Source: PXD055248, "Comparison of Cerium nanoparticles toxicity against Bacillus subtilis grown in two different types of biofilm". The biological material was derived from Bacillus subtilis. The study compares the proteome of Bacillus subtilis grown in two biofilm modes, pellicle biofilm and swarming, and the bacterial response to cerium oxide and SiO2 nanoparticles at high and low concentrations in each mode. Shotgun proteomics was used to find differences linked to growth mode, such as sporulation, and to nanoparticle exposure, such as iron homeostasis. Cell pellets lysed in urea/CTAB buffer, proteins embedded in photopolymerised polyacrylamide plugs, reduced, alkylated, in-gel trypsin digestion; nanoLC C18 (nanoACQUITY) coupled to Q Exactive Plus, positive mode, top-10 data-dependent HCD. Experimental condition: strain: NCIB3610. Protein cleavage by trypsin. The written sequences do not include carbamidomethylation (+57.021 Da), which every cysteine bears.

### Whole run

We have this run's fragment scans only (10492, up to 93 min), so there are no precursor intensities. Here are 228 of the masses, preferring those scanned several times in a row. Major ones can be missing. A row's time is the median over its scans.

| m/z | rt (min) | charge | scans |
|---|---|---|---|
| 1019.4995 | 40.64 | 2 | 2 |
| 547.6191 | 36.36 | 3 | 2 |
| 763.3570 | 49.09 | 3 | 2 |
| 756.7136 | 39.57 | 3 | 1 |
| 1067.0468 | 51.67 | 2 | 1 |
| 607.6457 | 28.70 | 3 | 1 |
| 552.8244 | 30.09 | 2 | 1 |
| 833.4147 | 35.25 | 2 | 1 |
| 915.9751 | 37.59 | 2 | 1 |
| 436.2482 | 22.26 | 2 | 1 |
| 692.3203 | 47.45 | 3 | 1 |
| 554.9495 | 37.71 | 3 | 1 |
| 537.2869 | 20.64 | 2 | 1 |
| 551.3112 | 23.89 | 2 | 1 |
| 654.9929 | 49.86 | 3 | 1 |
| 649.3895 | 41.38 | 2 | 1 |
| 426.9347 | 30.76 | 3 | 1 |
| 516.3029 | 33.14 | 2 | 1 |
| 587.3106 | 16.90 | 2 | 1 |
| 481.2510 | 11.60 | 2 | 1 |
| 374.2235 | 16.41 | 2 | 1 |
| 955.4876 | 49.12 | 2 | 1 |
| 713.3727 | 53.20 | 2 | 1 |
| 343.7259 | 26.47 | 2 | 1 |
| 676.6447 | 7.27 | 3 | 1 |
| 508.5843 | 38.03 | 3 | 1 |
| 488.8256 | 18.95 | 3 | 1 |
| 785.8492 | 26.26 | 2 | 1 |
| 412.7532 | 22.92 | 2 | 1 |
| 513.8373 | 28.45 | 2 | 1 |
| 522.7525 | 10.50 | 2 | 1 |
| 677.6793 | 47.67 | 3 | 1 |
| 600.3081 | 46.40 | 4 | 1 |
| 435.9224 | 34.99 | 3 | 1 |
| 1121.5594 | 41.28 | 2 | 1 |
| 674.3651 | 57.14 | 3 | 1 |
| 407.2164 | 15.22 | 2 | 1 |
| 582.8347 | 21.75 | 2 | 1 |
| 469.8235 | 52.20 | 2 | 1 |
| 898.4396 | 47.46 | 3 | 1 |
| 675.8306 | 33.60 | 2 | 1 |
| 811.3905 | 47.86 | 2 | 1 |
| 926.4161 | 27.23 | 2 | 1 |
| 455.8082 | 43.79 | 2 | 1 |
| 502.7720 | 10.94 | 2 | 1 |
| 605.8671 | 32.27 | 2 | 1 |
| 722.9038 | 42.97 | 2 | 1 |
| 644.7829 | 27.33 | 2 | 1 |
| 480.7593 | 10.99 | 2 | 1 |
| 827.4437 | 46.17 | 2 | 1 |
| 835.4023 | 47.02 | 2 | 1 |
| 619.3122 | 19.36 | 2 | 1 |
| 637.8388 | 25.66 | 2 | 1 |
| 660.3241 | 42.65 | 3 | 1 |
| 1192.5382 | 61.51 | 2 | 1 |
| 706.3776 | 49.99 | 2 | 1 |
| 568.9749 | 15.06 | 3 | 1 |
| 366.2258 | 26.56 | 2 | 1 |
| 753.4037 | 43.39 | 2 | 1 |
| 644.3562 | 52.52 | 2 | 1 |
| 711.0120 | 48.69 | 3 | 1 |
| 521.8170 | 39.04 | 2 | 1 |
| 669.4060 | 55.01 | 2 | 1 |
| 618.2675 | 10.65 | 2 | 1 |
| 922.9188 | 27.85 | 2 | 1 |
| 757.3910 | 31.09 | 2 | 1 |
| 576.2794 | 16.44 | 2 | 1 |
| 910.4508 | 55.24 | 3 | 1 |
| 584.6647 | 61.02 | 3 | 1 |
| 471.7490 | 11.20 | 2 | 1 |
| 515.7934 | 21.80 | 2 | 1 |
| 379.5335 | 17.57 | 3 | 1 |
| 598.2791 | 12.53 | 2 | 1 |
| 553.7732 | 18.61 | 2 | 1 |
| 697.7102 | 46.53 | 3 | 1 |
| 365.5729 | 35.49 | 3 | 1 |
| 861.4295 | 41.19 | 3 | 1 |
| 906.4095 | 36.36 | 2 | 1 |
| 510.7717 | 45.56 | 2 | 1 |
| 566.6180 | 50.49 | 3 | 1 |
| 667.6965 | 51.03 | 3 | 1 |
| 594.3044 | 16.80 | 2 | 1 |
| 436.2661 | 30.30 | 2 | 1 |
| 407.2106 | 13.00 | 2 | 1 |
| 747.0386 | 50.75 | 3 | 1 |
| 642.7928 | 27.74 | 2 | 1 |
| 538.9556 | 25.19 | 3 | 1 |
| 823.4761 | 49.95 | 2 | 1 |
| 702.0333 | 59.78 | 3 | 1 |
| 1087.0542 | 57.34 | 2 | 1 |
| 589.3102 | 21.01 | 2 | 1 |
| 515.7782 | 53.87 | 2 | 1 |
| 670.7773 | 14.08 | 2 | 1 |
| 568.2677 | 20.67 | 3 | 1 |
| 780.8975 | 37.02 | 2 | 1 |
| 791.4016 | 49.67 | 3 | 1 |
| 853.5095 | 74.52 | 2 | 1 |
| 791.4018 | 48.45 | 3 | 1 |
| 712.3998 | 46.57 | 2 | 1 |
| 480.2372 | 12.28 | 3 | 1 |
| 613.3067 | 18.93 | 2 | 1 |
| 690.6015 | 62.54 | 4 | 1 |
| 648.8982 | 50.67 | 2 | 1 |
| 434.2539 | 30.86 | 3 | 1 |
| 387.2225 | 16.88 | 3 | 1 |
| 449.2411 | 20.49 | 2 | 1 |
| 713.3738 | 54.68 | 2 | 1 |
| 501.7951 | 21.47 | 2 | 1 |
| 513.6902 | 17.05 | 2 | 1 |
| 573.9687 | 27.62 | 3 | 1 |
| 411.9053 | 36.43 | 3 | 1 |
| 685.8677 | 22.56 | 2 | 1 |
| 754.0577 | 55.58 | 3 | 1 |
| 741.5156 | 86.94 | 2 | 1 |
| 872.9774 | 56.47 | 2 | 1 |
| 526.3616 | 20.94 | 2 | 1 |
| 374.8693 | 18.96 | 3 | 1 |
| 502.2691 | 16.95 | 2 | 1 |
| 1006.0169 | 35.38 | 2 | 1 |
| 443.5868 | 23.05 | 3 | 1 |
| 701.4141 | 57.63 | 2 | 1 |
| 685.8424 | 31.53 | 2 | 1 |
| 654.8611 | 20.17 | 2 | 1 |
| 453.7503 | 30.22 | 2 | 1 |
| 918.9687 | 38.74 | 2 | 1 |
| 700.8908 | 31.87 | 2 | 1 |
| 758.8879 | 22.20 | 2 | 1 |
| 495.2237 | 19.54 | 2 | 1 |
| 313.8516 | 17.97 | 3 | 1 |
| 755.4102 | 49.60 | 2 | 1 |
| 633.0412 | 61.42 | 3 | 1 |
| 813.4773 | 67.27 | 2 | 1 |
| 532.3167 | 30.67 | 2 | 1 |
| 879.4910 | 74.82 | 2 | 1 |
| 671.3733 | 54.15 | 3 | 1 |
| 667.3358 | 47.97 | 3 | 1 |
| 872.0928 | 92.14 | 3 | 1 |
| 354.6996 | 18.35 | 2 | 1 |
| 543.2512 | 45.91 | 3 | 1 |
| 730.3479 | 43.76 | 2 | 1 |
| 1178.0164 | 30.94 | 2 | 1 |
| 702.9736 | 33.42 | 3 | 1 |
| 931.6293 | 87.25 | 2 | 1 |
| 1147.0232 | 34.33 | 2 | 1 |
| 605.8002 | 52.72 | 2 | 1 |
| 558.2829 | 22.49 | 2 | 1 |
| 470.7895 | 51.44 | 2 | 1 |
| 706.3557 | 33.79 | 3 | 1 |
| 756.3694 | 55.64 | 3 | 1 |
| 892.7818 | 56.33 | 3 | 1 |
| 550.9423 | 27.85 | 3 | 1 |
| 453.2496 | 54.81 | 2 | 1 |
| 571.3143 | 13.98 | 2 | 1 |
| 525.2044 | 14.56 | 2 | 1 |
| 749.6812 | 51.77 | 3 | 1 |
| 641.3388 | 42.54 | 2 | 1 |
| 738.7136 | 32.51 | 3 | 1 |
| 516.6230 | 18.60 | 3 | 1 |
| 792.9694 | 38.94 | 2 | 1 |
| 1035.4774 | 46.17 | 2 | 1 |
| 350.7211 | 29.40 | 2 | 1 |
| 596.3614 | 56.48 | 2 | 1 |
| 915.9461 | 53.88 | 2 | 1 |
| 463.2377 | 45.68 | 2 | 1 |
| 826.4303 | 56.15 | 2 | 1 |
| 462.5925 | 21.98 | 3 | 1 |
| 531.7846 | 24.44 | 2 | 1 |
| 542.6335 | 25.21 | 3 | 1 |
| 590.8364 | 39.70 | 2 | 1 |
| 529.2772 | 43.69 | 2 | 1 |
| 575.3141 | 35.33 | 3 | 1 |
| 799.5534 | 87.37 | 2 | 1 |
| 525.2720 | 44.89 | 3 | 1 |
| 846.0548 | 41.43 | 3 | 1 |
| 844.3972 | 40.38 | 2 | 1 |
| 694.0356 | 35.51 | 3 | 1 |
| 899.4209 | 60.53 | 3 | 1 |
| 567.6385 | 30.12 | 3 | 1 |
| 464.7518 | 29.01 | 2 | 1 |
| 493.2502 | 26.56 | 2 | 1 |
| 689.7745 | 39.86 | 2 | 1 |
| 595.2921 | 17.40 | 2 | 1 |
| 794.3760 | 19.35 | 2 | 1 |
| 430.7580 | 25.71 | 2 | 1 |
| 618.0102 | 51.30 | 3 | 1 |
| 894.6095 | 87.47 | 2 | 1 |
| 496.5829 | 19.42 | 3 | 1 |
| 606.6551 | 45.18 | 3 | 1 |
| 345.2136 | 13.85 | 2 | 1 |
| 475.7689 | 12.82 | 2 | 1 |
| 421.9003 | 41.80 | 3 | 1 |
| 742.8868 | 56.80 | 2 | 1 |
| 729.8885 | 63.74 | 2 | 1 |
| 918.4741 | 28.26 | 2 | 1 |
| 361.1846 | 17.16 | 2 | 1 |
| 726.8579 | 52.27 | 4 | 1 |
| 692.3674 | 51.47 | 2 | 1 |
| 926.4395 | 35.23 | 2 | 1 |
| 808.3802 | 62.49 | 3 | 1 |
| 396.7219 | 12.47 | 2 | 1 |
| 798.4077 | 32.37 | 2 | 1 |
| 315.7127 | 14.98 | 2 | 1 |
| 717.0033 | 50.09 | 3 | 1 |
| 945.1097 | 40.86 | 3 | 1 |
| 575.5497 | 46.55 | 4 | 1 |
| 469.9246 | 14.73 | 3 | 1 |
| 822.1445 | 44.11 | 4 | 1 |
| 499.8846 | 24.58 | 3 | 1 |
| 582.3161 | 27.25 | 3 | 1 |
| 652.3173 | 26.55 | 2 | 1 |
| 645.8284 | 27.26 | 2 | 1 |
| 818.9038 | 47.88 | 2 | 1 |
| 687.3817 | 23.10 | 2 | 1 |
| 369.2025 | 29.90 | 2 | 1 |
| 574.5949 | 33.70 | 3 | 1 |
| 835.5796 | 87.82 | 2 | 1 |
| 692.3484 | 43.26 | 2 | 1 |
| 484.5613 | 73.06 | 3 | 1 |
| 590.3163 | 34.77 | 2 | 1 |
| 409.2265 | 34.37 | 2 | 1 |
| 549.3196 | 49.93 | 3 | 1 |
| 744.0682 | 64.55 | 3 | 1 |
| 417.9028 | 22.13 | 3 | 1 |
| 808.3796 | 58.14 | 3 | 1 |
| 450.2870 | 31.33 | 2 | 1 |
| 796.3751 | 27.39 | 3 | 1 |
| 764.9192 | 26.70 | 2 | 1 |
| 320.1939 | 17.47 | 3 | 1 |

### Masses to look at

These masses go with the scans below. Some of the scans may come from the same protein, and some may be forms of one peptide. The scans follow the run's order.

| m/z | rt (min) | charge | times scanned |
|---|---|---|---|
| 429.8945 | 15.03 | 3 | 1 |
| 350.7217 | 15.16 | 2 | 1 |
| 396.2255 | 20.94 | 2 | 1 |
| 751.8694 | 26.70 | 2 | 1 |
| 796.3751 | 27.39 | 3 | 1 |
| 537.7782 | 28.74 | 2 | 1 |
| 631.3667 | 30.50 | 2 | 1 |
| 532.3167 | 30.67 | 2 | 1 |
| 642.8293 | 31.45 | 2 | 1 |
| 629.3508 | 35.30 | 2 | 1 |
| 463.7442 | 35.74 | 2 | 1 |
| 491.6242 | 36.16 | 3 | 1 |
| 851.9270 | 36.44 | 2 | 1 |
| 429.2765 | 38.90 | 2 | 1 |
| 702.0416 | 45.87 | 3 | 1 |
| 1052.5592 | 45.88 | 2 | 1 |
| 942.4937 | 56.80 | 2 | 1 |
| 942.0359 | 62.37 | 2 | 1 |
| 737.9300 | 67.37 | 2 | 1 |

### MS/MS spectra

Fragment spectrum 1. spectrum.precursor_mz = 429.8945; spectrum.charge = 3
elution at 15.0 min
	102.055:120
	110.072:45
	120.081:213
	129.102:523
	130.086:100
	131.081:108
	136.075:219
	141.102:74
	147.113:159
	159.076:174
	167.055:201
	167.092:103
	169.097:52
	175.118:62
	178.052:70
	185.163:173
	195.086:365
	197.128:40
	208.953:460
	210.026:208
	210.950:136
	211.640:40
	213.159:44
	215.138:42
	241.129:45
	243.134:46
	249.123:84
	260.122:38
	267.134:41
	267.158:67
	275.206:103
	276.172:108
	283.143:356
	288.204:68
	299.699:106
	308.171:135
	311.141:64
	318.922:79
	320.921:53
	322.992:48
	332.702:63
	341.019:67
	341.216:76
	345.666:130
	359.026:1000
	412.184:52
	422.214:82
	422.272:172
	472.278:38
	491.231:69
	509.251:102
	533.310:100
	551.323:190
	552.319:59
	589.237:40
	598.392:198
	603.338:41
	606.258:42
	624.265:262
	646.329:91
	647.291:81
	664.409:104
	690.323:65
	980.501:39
Best candidate: GHINSDLEFKK
Assignment confidence: almost certain, 99%
From: Cytochrome c oxidase subunit 4B (ctaF, P24013)
Peak annotations:
147.113 → y1
275.206 → y2
422.272 → y3
211.640 → y3 2+
551.323 → y4
664.409 → y5
332.702 → y5 2+
980.501 → y8
195.086 → b2
308.171 → b3
422.214 → b4
509.251 → b5
624.265 → b6
129.102 → y1-H2O
130.086 → y1-NH3
533.310 → y4-H2O
267.158 → y4-H2O 2+
491.231 → b5-H2O
606.258 → b6-H2O
167.092 → a2
102.055 → imm E
110.072 → imm H
120.081 → imm F

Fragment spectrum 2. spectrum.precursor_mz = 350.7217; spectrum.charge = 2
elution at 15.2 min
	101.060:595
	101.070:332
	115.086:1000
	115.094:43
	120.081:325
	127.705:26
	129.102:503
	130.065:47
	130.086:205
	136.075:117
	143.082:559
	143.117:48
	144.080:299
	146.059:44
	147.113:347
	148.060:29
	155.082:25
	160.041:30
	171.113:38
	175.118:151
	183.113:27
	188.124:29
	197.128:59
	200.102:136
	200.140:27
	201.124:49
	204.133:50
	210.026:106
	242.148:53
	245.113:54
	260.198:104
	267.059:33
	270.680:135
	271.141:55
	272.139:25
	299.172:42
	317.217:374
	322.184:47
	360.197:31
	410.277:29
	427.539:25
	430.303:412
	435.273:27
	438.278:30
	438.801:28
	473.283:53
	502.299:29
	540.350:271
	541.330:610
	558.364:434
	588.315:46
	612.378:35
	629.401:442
Best candidate: AAQLGLK
Assignment confidence: almost certain, 99%
From: Dihydrolipoyl dehydrogenase (bfmBC, P54533)
Peak annotations:
147.113 → y1
260.198 → y2
317.217 → y3
430.303 → y4
558.364 → y5
629.401 → y6
143.082 → b2
271.141 → b3
129.102 → y1-H2O
130.086 → y1-NH3
541.330 → y5-NH3
612.378 → y6-NH3
115.086 → a2
143.117 → int(LG-CO)
171.113 → int(LG)
200.102 → int(AQ)
299.172 → int(QLG)
101.070 → imm Q

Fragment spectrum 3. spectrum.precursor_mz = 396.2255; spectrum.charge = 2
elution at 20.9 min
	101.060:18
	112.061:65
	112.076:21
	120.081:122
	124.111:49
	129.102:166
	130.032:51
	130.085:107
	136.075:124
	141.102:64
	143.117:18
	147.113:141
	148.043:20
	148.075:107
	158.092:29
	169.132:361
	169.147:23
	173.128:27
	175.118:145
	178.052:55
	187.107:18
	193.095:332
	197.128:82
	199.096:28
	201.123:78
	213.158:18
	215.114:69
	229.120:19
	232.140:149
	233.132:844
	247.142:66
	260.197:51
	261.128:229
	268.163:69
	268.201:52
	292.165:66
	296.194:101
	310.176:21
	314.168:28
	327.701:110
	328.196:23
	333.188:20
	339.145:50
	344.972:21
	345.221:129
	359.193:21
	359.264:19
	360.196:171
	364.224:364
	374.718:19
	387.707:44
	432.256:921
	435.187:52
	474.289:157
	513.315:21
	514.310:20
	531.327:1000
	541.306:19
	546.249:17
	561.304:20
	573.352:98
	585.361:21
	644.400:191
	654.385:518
Best candidate: M(ox)LVSIGR
Assignment confidence: almost certain, 99%
From: Dihydrolipoyl dehydrogenase (bfmBC, P54533)
Peak annotations:
175.118 → y1
232.140 → y2
345.221 → y3
432.256 → y4
531.327 → y5
644.400 → y6
261.128 → b2
360.196 → b3
158.092 → y1-NH3
215.114 → y2-NH3
328.196 → y3-NH3
513.315 → y5-H2O
197.128 → b2-CH4SO
233.132 → a2
364.224 → parent-CH4SO 2+
387.707 → parent-NH3 2+
173.128 → int(SI-CO)
187.107 → int(VS)
201.123 → int(SI)
213.158 → int(LV)

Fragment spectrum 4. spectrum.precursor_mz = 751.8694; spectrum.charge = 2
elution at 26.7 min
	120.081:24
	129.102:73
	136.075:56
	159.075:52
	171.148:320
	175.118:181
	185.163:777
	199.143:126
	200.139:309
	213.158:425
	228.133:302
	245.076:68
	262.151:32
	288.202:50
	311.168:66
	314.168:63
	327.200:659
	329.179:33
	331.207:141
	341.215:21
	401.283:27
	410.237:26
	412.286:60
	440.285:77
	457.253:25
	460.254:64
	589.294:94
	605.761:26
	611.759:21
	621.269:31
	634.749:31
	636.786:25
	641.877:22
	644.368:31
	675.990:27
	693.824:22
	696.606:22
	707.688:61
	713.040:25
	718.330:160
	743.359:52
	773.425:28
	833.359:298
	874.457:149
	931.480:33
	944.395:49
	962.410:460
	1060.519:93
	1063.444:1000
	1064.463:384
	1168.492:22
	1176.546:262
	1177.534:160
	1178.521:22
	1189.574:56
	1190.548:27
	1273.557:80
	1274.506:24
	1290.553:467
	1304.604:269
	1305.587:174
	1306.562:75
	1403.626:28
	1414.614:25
Best candidate: VINLTEDEEEGVR
Assignment confidence: almost certain, 99%
From: L-lysine 2,3-aminomutase (kamA, O34676)
Peak annotations:
175.118 → y1
331.207 → y3
460.254 → y4
589.294 → y5
718.330 → y6
833.359 → y7
962.410 → y8
1063.444 → y9
1176.546 → y10
1290.553 → y11
213.158 → b2
327.200 → b3
440.285 → b4
944.395 → y8-H2O
1273.557 → y11-NH3
636.786 → y11-H2O 2+
693.824 → y12-NH3 2+
185.163 → a2
743.359 → parent-NH3 2+
200.139 → int(IN-CO)
228.133 → int(IN)
245.076 → int(ED)
311.168 → int(NLT-H2O)
329.179 → int(NLT)
341.215 → int(INL)

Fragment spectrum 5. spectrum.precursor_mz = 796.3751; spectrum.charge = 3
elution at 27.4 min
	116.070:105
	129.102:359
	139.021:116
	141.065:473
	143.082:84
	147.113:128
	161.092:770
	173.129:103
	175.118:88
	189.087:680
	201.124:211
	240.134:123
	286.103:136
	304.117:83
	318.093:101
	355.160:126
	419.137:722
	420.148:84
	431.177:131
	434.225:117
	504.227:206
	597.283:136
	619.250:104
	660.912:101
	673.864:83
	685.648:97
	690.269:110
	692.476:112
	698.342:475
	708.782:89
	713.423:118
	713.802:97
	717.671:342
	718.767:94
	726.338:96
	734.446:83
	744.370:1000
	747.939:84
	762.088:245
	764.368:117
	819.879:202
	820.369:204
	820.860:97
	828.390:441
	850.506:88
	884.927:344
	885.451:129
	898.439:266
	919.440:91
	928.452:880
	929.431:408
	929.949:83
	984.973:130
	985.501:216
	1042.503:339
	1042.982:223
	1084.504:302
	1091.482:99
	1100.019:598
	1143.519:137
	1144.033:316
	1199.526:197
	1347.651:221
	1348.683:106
Best candidate: TSDDISIQAEKDGETVTYSAEK
Assignment confidence: almost certain, 99%
From: Dihydrolipoyl dehydrogenase (bfmBC, P54533)
Peak annotations:
147.113 → y1
434.225 → y4
597.283 → y5
698.342 → y6
898.439 → y8
1084.504 → y10
1199.526 → y11
764.368 → y14 2+
828.390 → y15 2+
884.927 → y16 2+
928.452 → y17 2+
984.973 → y18 2+
1042.503 → y19 2+
1100.019 → y20 2+
1143.519 → y21 2+
189.087 → b2
304.117 → b3
419.137 → b4
619.250 → b6
129.102 → y1-H2O
819.879 → y15-NH3 2+
919.440 → y17-H2O 2+
286.103 → b3-H2O
161.092 → a2
173.129 → int(IS-CO)
201.124 → int(IS)
318.093 → int(SDD)
431.177 → int(SDDI)

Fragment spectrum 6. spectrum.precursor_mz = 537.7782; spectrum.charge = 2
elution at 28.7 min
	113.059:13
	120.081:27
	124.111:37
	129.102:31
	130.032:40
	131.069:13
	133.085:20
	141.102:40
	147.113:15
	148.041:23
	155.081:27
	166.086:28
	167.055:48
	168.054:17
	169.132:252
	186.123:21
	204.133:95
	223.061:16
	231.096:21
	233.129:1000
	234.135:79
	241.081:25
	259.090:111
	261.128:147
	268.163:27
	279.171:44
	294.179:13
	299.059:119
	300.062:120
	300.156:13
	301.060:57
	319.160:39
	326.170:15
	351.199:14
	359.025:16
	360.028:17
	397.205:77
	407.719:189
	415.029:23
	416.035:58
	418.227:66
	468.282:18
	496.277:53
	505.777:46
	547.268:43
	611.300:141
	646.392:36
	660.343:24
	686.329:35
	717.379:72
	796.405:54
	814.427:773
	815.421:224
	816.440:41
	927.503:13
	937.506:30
Best candidate: M(ox)LPGLEVDGK
Assignment confidence: almost certain, 99%
From: Dihydrolipoyl dehydrogenase (bfmBC, P54533)
Peak annotations:
147.113 → y1
204.133 → y2
319.160 → y3
418.227 → y4
547.268 → y5
717.379 → y7
814.427 → y8
407.719 → y8 2+
927.503 → y9
261.128 → b2
129.102 → y1-H2O
186.123 → y2-H2O
796.405 → y8-H2O
294.179 → b3-CH4SO
351.199 → b4-CH4SO
233.129 → a2
505.777 → parent-CH4SO 2+
155.081 → int(PG)
268.163 → int(LPG)
300.156 → int(GLE)
397.205 → int(PGLE)
496.277 → int(PGLEV)
611.300 → int(PGLEVD)

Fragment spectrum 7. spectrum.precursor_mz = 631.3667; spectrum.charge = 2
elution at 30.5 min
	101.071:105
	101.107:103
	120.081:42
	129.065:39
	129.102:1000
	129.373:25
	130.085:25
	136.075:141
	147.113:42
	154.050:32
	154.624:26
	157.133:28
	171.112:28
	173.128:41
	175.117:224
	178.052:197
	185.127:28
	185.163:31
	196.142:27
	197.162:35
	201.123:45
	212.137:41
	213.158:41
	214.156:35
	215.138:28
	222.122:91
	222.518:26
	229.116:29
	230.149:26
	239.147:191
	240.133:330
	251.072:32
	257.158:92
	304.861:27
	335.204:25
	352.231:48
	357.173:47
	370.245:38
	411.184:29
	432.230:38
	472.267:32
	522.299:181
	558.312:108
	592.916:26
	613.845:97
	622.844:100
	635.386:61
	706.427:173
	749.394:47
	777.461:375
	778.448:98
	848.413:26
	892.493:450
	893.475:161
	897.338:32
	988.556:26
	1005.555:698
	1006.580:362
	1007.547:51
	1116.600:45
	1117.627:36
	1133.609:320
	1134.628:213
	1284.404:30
Best candidate: KQLDAAIAYIR
Assignment confidence: almost certain, 99%
From: L-lysine 2,3-aminomutase (kamA, O34676)
Peak annotations:
175.117 → y1
522.299 → y4
635.386 → y5
706.427 → y6
777.461 → y7
892.493 → y8
1005.555 → y9
1133.609 → y10
257.158 → b2
370.245 → b3
988.556 → y9-NH3
1116.600 → y10-NH3
558.312 → y10-H2O 2+
239.147 → b2-H2O
240.133 → b2-NH3
352.231 → b3-H2O
101.107 → a1
622.844 → parent-NH3 2+
157.133 → int(AI-CO)
185.127 → int(AI)
201.123 → int(LD-CO)
229.116 → int(LD)
357.173 → int(QLD)
101.071 → imm Q
136.075 → imm Y

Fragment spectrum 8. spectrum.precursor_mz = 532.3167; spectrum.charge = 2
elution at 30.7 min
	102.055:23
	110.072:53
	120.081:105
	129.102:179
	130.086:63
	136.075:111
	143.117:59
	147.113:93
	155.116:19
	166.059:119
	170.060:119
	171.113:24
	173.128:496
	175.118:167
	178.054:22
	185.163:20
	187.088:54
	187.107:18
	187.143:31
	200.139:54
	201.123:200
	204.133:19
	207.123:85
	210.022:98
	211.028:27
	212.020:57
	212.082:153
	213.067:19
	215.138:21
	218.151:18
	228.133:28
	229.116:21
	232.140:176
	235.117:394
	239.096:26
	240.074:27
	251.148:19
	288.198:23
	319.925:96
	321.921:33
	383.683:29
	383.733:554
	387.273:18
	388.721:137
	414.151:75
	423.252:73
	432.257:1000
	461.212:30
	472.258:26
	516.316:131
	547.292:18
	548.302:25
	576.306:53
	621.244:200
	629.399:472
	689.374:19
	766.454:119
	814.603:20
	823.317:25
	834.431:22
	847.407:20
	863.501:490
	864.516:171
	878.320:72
Best candidate: SIPHLEVIR
Assignment confidence: almost certain, 99%
From: L-lysine 2,3-aminomutase (kamA, O34676)
Peak annotations:
175.118 → y1
288.198 → y2
387.273 → y3
516.316 → y4
629.399 → y5
766.454 → y6
383.733 → y6 2+
863.501 → y7
432.257 → y7 2+
201.123 → b2
388.721 → b7 2+
423.252 → y7-H2O 2+
173.128 → a2
207.123 → int(PH-CO)
229.116 → int(EV)
235.117 → int(PH)
251.148 → int(HL)
102.055 → imm E
110.072 → imm H

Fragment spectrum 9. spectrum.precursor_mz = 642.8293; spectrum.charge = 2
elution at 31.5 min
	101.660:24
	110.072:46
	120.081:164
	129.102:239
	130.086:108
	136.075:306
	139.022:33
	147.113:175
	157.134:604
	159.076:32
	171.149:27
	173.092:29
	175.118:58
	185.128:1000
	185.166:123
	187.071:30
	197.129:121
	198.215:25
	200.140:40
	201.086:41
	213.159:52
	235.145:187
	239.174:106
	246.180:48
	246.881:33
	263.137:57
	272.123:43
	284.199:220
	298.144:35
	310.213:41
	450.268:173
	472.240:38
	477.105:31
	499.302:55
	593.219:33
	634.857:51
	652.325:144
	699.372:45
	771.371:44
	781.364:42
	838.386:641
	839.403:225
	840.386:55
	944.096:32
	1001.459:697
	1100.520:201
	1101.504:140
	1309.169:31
Best candidate: ALVYGESDGFVK
Assignment confidence: almost certain, 99%
From: Dihydrolipoyl dehydrogenase (bfmBC, P54533)
Peak annotations:
147.113 → y1
246.180 → y2
450.268 → y4
652.325 → y6
781.364 → y7
838.386 → y8
1001.459 → y9
1100.520 → y10
185.128 → b2
284.199 → b3
129.102 → y1-H2O
130.086 → y1-NH3
157.134 → a2
159.076 → int(GE-CO)
185.166 → int(LV-CO)
187.071 → int(GE)
213.159 → int(LV)
263.137 → int(VY)
120.081 → imm F
136.075 → imm Y

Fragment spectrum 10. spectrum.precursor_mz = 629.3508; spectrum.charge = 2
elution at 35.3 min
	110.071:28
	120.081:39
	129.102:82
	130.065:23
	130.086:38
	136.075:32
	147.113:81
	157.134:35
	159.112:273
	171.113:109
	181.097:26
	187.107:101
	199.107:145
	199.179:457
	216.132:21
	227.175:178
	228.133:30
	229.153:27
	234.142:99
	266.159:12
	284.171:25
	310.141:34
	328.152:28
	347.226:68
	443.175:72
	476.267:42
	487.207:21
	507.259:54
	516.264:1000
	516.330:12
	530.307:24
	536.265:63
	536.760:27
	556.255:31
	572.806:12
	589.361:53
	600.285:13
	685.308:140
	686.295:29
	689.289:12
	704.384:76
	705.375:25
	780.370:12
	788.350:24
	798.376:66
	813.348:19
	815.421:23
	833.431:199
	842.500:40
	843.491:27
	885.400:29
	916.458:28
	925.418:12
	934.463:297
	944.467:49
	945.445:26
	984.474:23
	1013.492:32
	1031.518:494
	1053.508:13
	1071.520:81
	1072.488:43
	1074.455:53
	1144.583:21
Best candidate: ILPTEDLEISK
Assignment confidence: almost certain, 99%
From: Dihydrolipoyl dehydrogenase (bfmBC, P54533)
Peak annotations:
147.113 → y1
234.142 → y2
347.226 → y3
476.267 → y4
589.361 → y5
704.384 → y6
833.431 → y7
934.463 → y8
1031.518 → y9
516.264 → y9 2+
572.806 → y10 2+
227.175 → b2
129.102 → y1-H2O
130.086 → y1-NH3
216.132 → y2-H2O
815.421 → y7-H2O
916.458 → y8-H2O
507.259 → y9-H2O 2+
199.179 → a2
171.113 → int(PT-CO)
181.097 → int(PT-H2O)
199.107 → int(PT)
443.175 → int(PTED)
556.255 → int(PTEDL)

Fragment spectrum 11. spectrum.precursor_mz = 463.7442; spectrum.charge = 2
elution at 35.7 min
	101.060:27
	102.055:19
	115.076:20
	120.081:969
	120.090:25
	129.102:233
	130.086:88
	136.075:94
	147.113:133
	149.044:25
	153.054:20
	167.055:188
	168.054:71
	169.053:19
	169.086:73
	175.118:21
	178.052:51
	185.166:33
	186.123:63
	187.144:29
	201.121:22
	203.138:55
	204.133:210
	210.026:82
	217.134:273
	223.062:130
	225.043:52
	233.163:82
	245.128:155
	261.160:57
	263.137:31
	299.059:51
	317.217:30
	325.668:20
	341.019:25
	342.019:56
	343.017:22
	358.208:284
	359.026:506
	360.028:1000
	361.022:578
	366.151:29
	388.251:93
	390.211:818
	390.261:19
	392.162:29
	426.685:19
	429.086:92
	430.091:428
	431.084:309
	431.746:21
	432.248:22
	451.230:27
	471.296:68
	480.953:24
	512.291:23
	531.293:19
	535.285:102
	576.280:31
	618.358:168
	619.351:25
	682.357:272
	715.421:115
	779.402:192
Best candidate: FPFM(ox)AIGK
Assignment confidence: almost certain, 99%
From: Dihydrolipoyl dehydrogenase (bfmBC, P54533)
Peak annotations:
147.113 → y1
204.133 → y2
317.217 → y3
388.251 → y4
535.285 → y5
682.357 → y6
779.402 → y7
390.211 → y7 2+
245.128 → b2
129.102 → y1-H2O
130.086 → y1-NH3
186.123 → y2-H2O
618.358 → y6-CH4SO
358.208 → y7-CH4SO 2+
217.134 → a2
431.746 → parent-CH4SO 2+
392.162 → int(PFM(ox))
576.280 → int(PFM(ox)AI)
120.081 → imm F
432.248 → parent-CH4SO 2+ isotope

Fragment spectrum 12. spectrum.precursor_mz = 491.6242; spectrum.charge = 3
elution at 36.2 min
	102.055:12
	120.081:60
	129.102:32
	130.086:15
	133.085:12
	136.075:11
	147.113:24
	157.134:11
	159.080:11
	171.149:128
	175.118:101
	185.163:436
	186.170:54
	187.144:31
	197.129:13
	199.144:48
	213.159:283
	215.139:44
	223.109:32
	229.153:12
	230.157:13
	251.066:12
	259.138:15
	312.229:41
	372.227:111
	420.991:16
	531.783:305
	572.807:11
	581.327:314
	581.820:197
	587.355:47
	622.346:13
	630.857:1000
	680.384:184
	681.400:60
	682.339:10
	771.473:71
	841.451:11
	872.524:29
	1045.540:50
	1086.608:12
Best candidate: IVVVGFDRPTITR
Assignment confidence: almost certain, 99%
From: Uncharacterized metal-dependent hydrolase YabD (yabD, P37545)
Peak annotations:
175.118 → y1
587.355 → y5
372.227 → y6 2+
531.783 → y9 2+
581.327 → y10 2+
630.857 → y11 2+
680.384 → y12 2+
213.159 → b2
312.229 → b3
259.138 → y2-NH3
841.451 → y7-NH3
1045.540 → y9-NH3
572.807 → y10-NH3 2+
622.346 → y11-NH3 2+
185.163 → a2
171.149 → int(VV-CO)
187.144 → int(TI-CO)
197.129 → int(TI-H2O)
199.144 → int(VV)
215.139 → int(TI)
120.081 → imm F

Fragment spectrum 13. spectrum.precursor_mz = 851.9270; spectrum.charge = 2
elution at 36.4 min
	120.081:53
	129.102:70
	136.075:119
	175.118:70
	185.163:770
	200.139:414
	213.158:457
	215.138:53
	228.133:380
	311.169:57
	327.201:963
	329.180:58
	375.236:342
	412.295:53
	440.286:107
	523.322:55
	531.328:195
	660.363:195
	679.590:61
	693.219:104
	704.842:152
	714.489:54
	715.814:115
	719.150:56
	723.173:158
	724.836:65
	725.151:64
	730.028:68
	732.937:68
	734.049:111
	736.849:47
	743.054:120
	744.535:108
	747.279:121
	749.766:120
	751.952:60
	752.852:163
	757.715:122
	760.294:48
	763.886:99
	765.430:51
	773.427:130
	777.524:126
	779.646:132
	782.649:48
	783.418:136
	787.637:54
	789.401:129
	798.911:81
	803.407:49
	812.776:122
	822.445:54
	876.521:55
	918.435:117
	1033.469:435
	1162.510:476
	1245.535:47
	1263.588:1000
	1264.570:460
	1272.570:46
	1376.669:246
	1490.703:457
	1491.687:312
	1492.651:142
Against scan 4, the neutral mass is about 200.12 Da heavier. Shared peaks include scan 4's b2, b3 and b4. Shifted by that mass: scan 4's y1 to 375.236 (y3 here), y3 to 531.328 (y5 here), y4 to 660.363 (y6 here), y5 to 789.401 (y7 here), y6 to 918.435 (y8 here).
Best candidate: VINLTEDEEEGVRIS
Assignment confidence: almost certain, 99%
From: L-lysine 2,3-aminomutase (kamA, O34676)
Peak annotations:
375.236 → y3
531.328 → y5
660.363 → y6
789.401 → y7
918.435 → y8
1033.469 → y9
1162.510 → y10
1263.588 → y11
1376.669 → y12
1490.703 → y13
213.158 → b2
327.201 → b3
440.286 → b4
1245.535 → y11-H2O
736.849 → y13-H2O 2+
523.322 → b5-H2O
185.163 → a2
200.139 → int(IN-CO)
215.138 → int(LT)
228.133 → int(IN)
311.169 → int(NLT-H2O)
329.180 → int(NLT)

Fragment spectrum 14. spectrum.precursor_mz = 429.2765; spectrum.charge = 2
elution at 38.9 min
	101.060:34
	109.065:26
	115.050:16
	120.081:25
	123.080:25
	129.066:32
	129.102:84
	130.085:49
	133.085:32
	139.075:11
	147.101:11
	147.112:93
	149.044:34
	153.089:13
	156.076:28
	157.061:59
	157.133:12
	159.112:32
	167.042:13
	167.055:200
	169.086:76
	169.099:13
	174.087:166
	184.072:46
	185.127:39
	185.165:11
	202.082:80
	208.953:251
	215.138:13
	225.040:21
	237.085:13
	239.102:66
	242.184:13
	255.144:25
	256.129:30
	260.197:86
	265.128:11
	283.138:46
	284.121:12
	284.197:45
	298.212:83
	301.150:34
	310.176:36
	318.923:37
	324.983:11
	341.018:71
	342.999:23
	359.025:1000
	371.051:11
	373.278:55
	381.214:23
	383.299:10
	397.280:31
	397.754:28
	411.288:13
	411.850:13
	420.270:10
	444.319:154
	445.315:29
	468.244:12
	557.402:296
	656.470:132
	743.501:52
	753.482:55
Best candidate: NSVIALLK
Assignment confidence: almost certain, 99%
From: Branched-chain-amino-acid aminotransferase 2 (ilvK, P39576)
Peak annotations:
147.112 → y1
260.197 → y2
373.278 → y3
444.319 → y4
557.402 → y5
656.470 → y6
743.501 → y7
202.082 → b2
301.150 → b3
129.102 → y1-H2O
130.085 → y1-NH3
242.184 → y2-H2O
184.072 → b2-H2O
283.138 → b3-H2O
284.121 → b3-NH3
468.244 → b5-NH3
174.087 → a2
420.270 → parent-H2O 2+
284.197 → int(VIA)
298.212 → int(IAL)
397.280 → int(VIAL)

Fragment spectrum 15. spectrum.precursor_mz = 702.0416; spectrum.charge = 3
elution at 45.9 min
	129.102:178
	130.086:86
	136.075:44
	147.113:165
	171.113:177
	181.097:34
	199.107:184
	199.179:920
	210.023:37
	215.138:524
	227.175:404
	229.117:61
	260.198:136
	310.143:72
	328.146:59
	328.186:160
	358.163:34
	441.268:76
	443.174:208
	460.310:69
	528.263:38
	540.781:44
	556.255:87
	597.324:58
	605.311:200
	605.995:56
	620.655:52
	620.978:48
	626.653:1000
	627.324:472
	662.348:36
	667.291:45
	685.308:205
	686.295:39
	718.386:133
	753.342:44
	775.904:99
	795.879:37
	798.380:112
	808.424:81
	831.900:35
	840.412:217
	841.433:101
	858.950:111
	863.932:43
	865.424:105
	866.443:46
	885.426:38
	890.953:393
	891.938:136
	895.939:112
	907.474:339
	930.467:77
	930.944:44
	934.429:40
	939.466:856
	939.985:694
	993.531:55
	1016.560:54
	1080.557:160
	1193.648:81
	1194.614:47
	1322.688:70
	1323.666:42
Against scan 10, the neutral mass is about 846.42 Da heavier. Recurring here: that scan's b2 and y1. Shifted by that mass, divided by the ion's charge: that scan's y2 to 1080.557 (y9 here), y3 to 1193.648 (y10 here), y4 to 1322.688 (y11 here), y9 2+ to 939.466 (y16 2+ here).
Best candidate: ILPTEDLEISKEM(ox)ESLLK
Assignment confidence: almost certain, 99%
From: Dihydrolipoyl dehydrogenase (bfmBC, P54533)
Peak annotations:
147.113 → y1
260.198 → y2
460.310 → y4
865.424 → y7
993.531 → y8
1080.557 → y9
540.781 → y9 2+
1193.648 → y10
597.324 → y10 2+
1322.688 → y11
718.386 → y12 2+
775.904 → y13 2+
840.412 → y14 2+
890.953 → y15 2+
939.466 → y16 2+
626.653 → y16 3+
227.175 → b2
129.102 → y1-H2O
130.086 → y1-NH3
1016.560 → y9-CH4SO
808.424 → y14-CH4SO 2+
831.900 → y14-NH3 2+
858.950 → y15-CH4SO 2+
907.474 → y16-CH4SO 2+
930.467 → y16-H2O 2+
930.944 → y16-NH3 2+
199.179 → a2
171.113 → int(PT-CO)
181.097 → int(PT-H2O)
199.107 → int(PT)
229.117 → int(DL)
358.163 → int(EDL)
443.174 → int(PTED)

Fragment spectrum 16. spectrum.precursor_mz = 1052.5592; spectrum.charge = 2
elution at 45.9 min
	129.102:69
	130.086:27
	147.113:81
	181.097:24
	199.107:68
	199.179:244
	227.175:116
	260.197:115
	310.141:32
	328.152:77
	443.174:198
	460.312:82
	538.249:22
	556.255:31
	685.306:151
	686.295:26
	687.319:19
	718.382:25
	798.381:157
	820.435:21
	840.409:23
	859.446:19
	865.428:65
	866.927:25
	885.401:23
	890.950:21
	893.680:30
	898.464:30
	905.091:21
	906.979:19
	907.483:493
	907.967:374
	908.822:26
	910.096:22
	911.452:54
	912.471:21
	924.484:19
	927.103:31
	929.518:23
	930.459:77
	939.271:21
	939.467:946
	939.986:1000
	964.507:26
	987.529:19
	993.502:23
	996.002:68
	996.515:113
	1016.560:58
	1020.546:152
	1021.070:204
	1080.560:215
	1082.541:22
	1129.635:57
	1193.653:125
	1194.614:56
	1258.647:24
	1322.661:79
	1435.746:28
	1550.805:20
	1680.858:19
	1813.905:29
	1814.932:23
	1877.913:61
Same neutral mass as scan 15, at another charge and at about the same time. The peaks in common include that scan's y7, y9, y10, y11, y12 2+, y14 2+, y15 2+ and y16 2+.
Best candidate: ILPTEDLEISKEM(ox)ESLLK
Assignment confidence: almost certain, 99%
From: Dihydrolipoyl dehydrogenase (bfmBC, P54533)
Peak annotations:
147.113 → y1
260.197 → y2
460.312 → y4
865.428 → y7
1080.560 → y9
1193.653 → y10
1322.661 → y11
1435.746 → y12
718.382 → y12 2+
1550.805 → y13
840.409 → y14 2+
890.950 → y15 2+
1877.913 → y16
939.467 → y16 2+
996.002 → y17 2+
227.175 → b2
129.102 → y1-H2O
130.086 → y1-NH3
1016.560 → y9-CH4SO
1129.635 → y10-CH4SO
930.459 → y16-H2O 2+
199.179 → a2
443.174 → int(PTED)
556.255 → int(PTEDL)
685.306 → int(PTEDLE)

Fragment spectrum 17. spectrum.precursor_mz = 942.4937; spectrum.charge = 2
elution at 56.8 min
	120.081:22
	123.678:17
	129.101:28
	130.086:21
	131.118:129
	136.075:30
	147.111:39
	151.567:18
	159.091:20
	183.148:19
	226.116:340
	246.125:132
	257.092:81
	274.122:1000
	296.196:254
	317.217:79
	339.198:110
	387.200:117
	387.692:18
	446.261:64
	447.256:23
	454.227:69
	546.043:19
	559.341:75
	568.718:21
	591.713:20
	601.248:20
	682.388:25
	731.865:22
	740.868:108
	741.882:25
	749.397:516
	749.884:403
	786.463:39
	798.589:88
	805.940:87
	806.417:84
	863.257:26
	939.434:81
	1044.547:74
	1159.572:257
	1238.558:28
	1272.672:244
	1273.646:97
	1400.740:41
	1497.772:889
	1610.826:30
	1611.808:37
Best candidate: LCIPQIDEEQVLEGLK
Assignment confidence: almost certain, 99%
From: Branched-chain-amino-acid aminotransferase 2 (ilvK, P39576)
Peak annotations:
147.111 → y1
317.217 → y3
446.261 → y4
559.341 → y5
786.463 → y7
1044.547 → y9
1159.572 → y10
1272.672 → y11
1400.740 → y12
1497.772 → y13
749.397 → y13 2+
805.940 → y14 2+
274.122 → b2
387.200 → b3
129.101 → y1-H2O
130.086 → y1-NH3
740.868 → y13-NH3 2+
246.125 → a2
226.116 → int(PQ)
339.198 → int(IPQ)
454.227 → int(PQID)

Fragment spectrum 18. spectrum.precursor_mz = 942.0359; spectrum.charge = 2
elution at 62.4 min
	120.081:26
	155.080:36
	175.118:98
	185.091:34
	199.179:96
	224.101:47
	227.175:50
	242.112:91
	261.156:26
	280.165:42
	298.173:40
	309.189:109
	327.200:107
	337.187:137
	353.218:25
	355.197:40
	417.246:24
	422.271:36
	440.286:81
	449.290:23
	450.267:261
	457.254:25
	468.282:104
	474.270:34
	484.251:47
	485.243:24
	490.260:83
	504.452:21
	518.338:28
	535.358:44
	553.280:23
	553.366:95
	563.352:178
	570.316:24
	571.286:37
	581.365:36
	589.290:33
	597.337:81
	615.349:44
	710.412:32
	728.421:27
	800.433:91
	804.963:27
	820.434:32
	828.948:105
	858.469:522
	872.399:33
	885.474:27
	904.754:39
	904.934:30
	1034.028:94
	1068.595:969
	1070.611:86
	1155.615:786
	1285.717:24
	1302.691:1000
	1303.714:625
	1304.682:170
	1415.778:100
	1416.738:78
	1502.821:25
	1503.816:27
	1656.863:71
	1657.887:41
Best candidate: ILGPSIFSPLPGTISVER
Assignment confidence: almost certain, 99%
From: Dihydrolipoyl dehydrogenase (bfmBC, P54533)
Peak annotations:
175.118 → y1
490.260 → y4
858.469 → y8
1068.595 → y10
1155.615 → y11
1302.691 → y12
1415.778 → y13
1502.821 → y14
800.433 → y15 2+
1656.863 → y16
828.948 → y16 2+
885.474 → y17 2+
227.175 → b2
468.282 → b5
581.365 → b6
728.421 → b7
820.434 → y16-NH3 2+
450.267 → b5-H2O
563.352 → b6-H2O
710.412 → b7-H2O
199.179 → a2
440.286 → a5
553.366 → a6
155.080 → int(GP)
185.091 → int(PS)
224.101 → int(GPS-H2O)
242.112 → int(GPS)
280.165 → int(PSI-H2O)
298.173 → int(PSI)
355.197 → int(LGPS)
120.081 → imm F
1503.816 → y14 isotope

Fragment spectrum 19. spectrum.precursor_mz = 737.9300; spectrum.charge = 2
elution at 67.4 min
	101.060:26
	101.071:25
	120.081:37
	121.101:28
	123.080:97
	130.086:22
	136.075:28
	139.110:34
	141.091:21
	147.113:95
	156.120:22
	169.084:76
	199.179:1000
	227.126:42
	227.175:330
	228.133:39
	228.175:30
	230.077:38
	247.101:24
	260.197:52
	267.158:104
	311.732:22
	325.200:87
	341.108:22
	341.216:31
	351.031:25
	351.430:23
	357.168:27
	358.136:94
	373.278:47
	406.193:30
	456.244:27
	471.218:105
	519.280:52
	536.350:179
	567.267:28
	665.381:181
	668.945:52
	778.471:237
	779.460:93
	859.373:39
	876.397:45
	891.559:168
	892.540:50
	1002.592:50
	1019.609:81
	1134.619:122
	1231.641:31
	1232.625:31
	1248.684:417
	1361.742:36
Best candidate: LINDQILEYILK
Assignment confidence: almost certain, 99%
From: L-lysine 2,3-aminomutase (kamA, O34676)
Peak annotations:
147.113 → y1
260.197 → y2
373.278 → y3
536.350 → y4
665.381 → y5
778.471 → y6
891.559 → y7
1019.609 → y8
1134.619 → y9
1248.684 → y10
1361.742 → y11
227.175 → b2
341.216 → b3
456.244 → b4
130.086 → y1-NH3
1002.592 → y8-NH3
1231.641 → y10-NH3
567.267 → b5-NH3
199.179 → a2
228.133 → int(IN)
230.077 → int(ND)
358.136 → int(NDQ)
471.218 → int(INDQ)
519.280 → int(ILEY)
101.071 → imm Q
136.075 → imm Y

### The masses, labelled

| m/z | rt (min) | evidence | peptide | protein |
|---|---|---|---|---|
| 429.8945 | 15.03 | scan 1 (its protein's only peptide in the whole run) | GHINSDLEFKK | ctaF (rests on one peptide) |
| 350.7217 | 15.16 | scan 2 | AAQLGLK | bfmBC |
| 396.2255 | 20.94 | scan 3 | M(ox)LVSIGR | bfmBC |
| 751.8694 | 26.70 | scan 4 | VINLTEDEEEGVR | kamA |
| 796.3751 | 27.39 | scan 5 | TSDDISIQAEKDGETVTYSAEK | bfmBC |
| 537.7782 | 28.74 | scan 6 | M(ox)LPGLEVDGK | bfmBC |
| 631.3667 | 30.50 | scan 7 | KQLDAAIAYIR | kamA |
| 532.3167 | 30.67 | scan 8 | SIPHLEVIR | kamA |
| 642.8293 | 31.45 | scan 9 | ALVYGESDGFVK | bfmBC |
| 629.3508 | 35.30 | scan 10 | ILPTEDLEISK | bfmBC |
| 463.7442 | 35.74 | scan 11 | FPFM(ox)AIGK | bfmBC |
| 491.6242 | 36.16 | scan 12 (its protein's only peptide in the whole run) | IVVVGFDRPTITR | yabD (rests on one peptide) |
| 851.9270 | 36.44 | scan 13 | VINLTEDEEEGVRIS | kamA |
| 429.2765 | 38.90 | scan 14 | NSVIALLK | ilvK |
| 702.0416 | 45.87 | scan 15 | ILPTEDLEISKEM(ox)ESLLK | bfmBC |
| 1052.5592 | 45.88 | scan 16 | ILPTEDLEISKEM(ox)ESLLK | bfmBC |
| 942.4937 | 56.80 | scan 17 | LCIPQIDEEQVLEGLK | ilvK |
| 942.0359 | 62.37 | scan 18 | ILGPSIFSPLPGTISVER | bfmBC |
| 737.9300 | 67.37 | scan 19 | LINDQILEYILK | kamA |

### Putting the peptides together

- Scans 2, 3, 5, 6, 9, 10, 11, 15, 16 and 18: 9 peptides of Dihydrolipoyl dehydrogenase (bfmBC, P54533). These scans cover residues 23-29, 116-133, 157-166, 216-233, 253-281 and 387-406 of its 474 residues.
- Scans 4, 7, 8, 13 and 19: 5 peptides of L-lysine 2,3-aminomutase (kamA, O34676). These scans cover residues 46-60, 157-167, 184-195 and 199-207 of its 471 residues.
- Scans 14 and 17: 2 peptides of Branched-chain-amino-acid aminotransferase 2 (ilvK, P39576). These scans cover residues 103-118 and 263-270 of its 363 residues.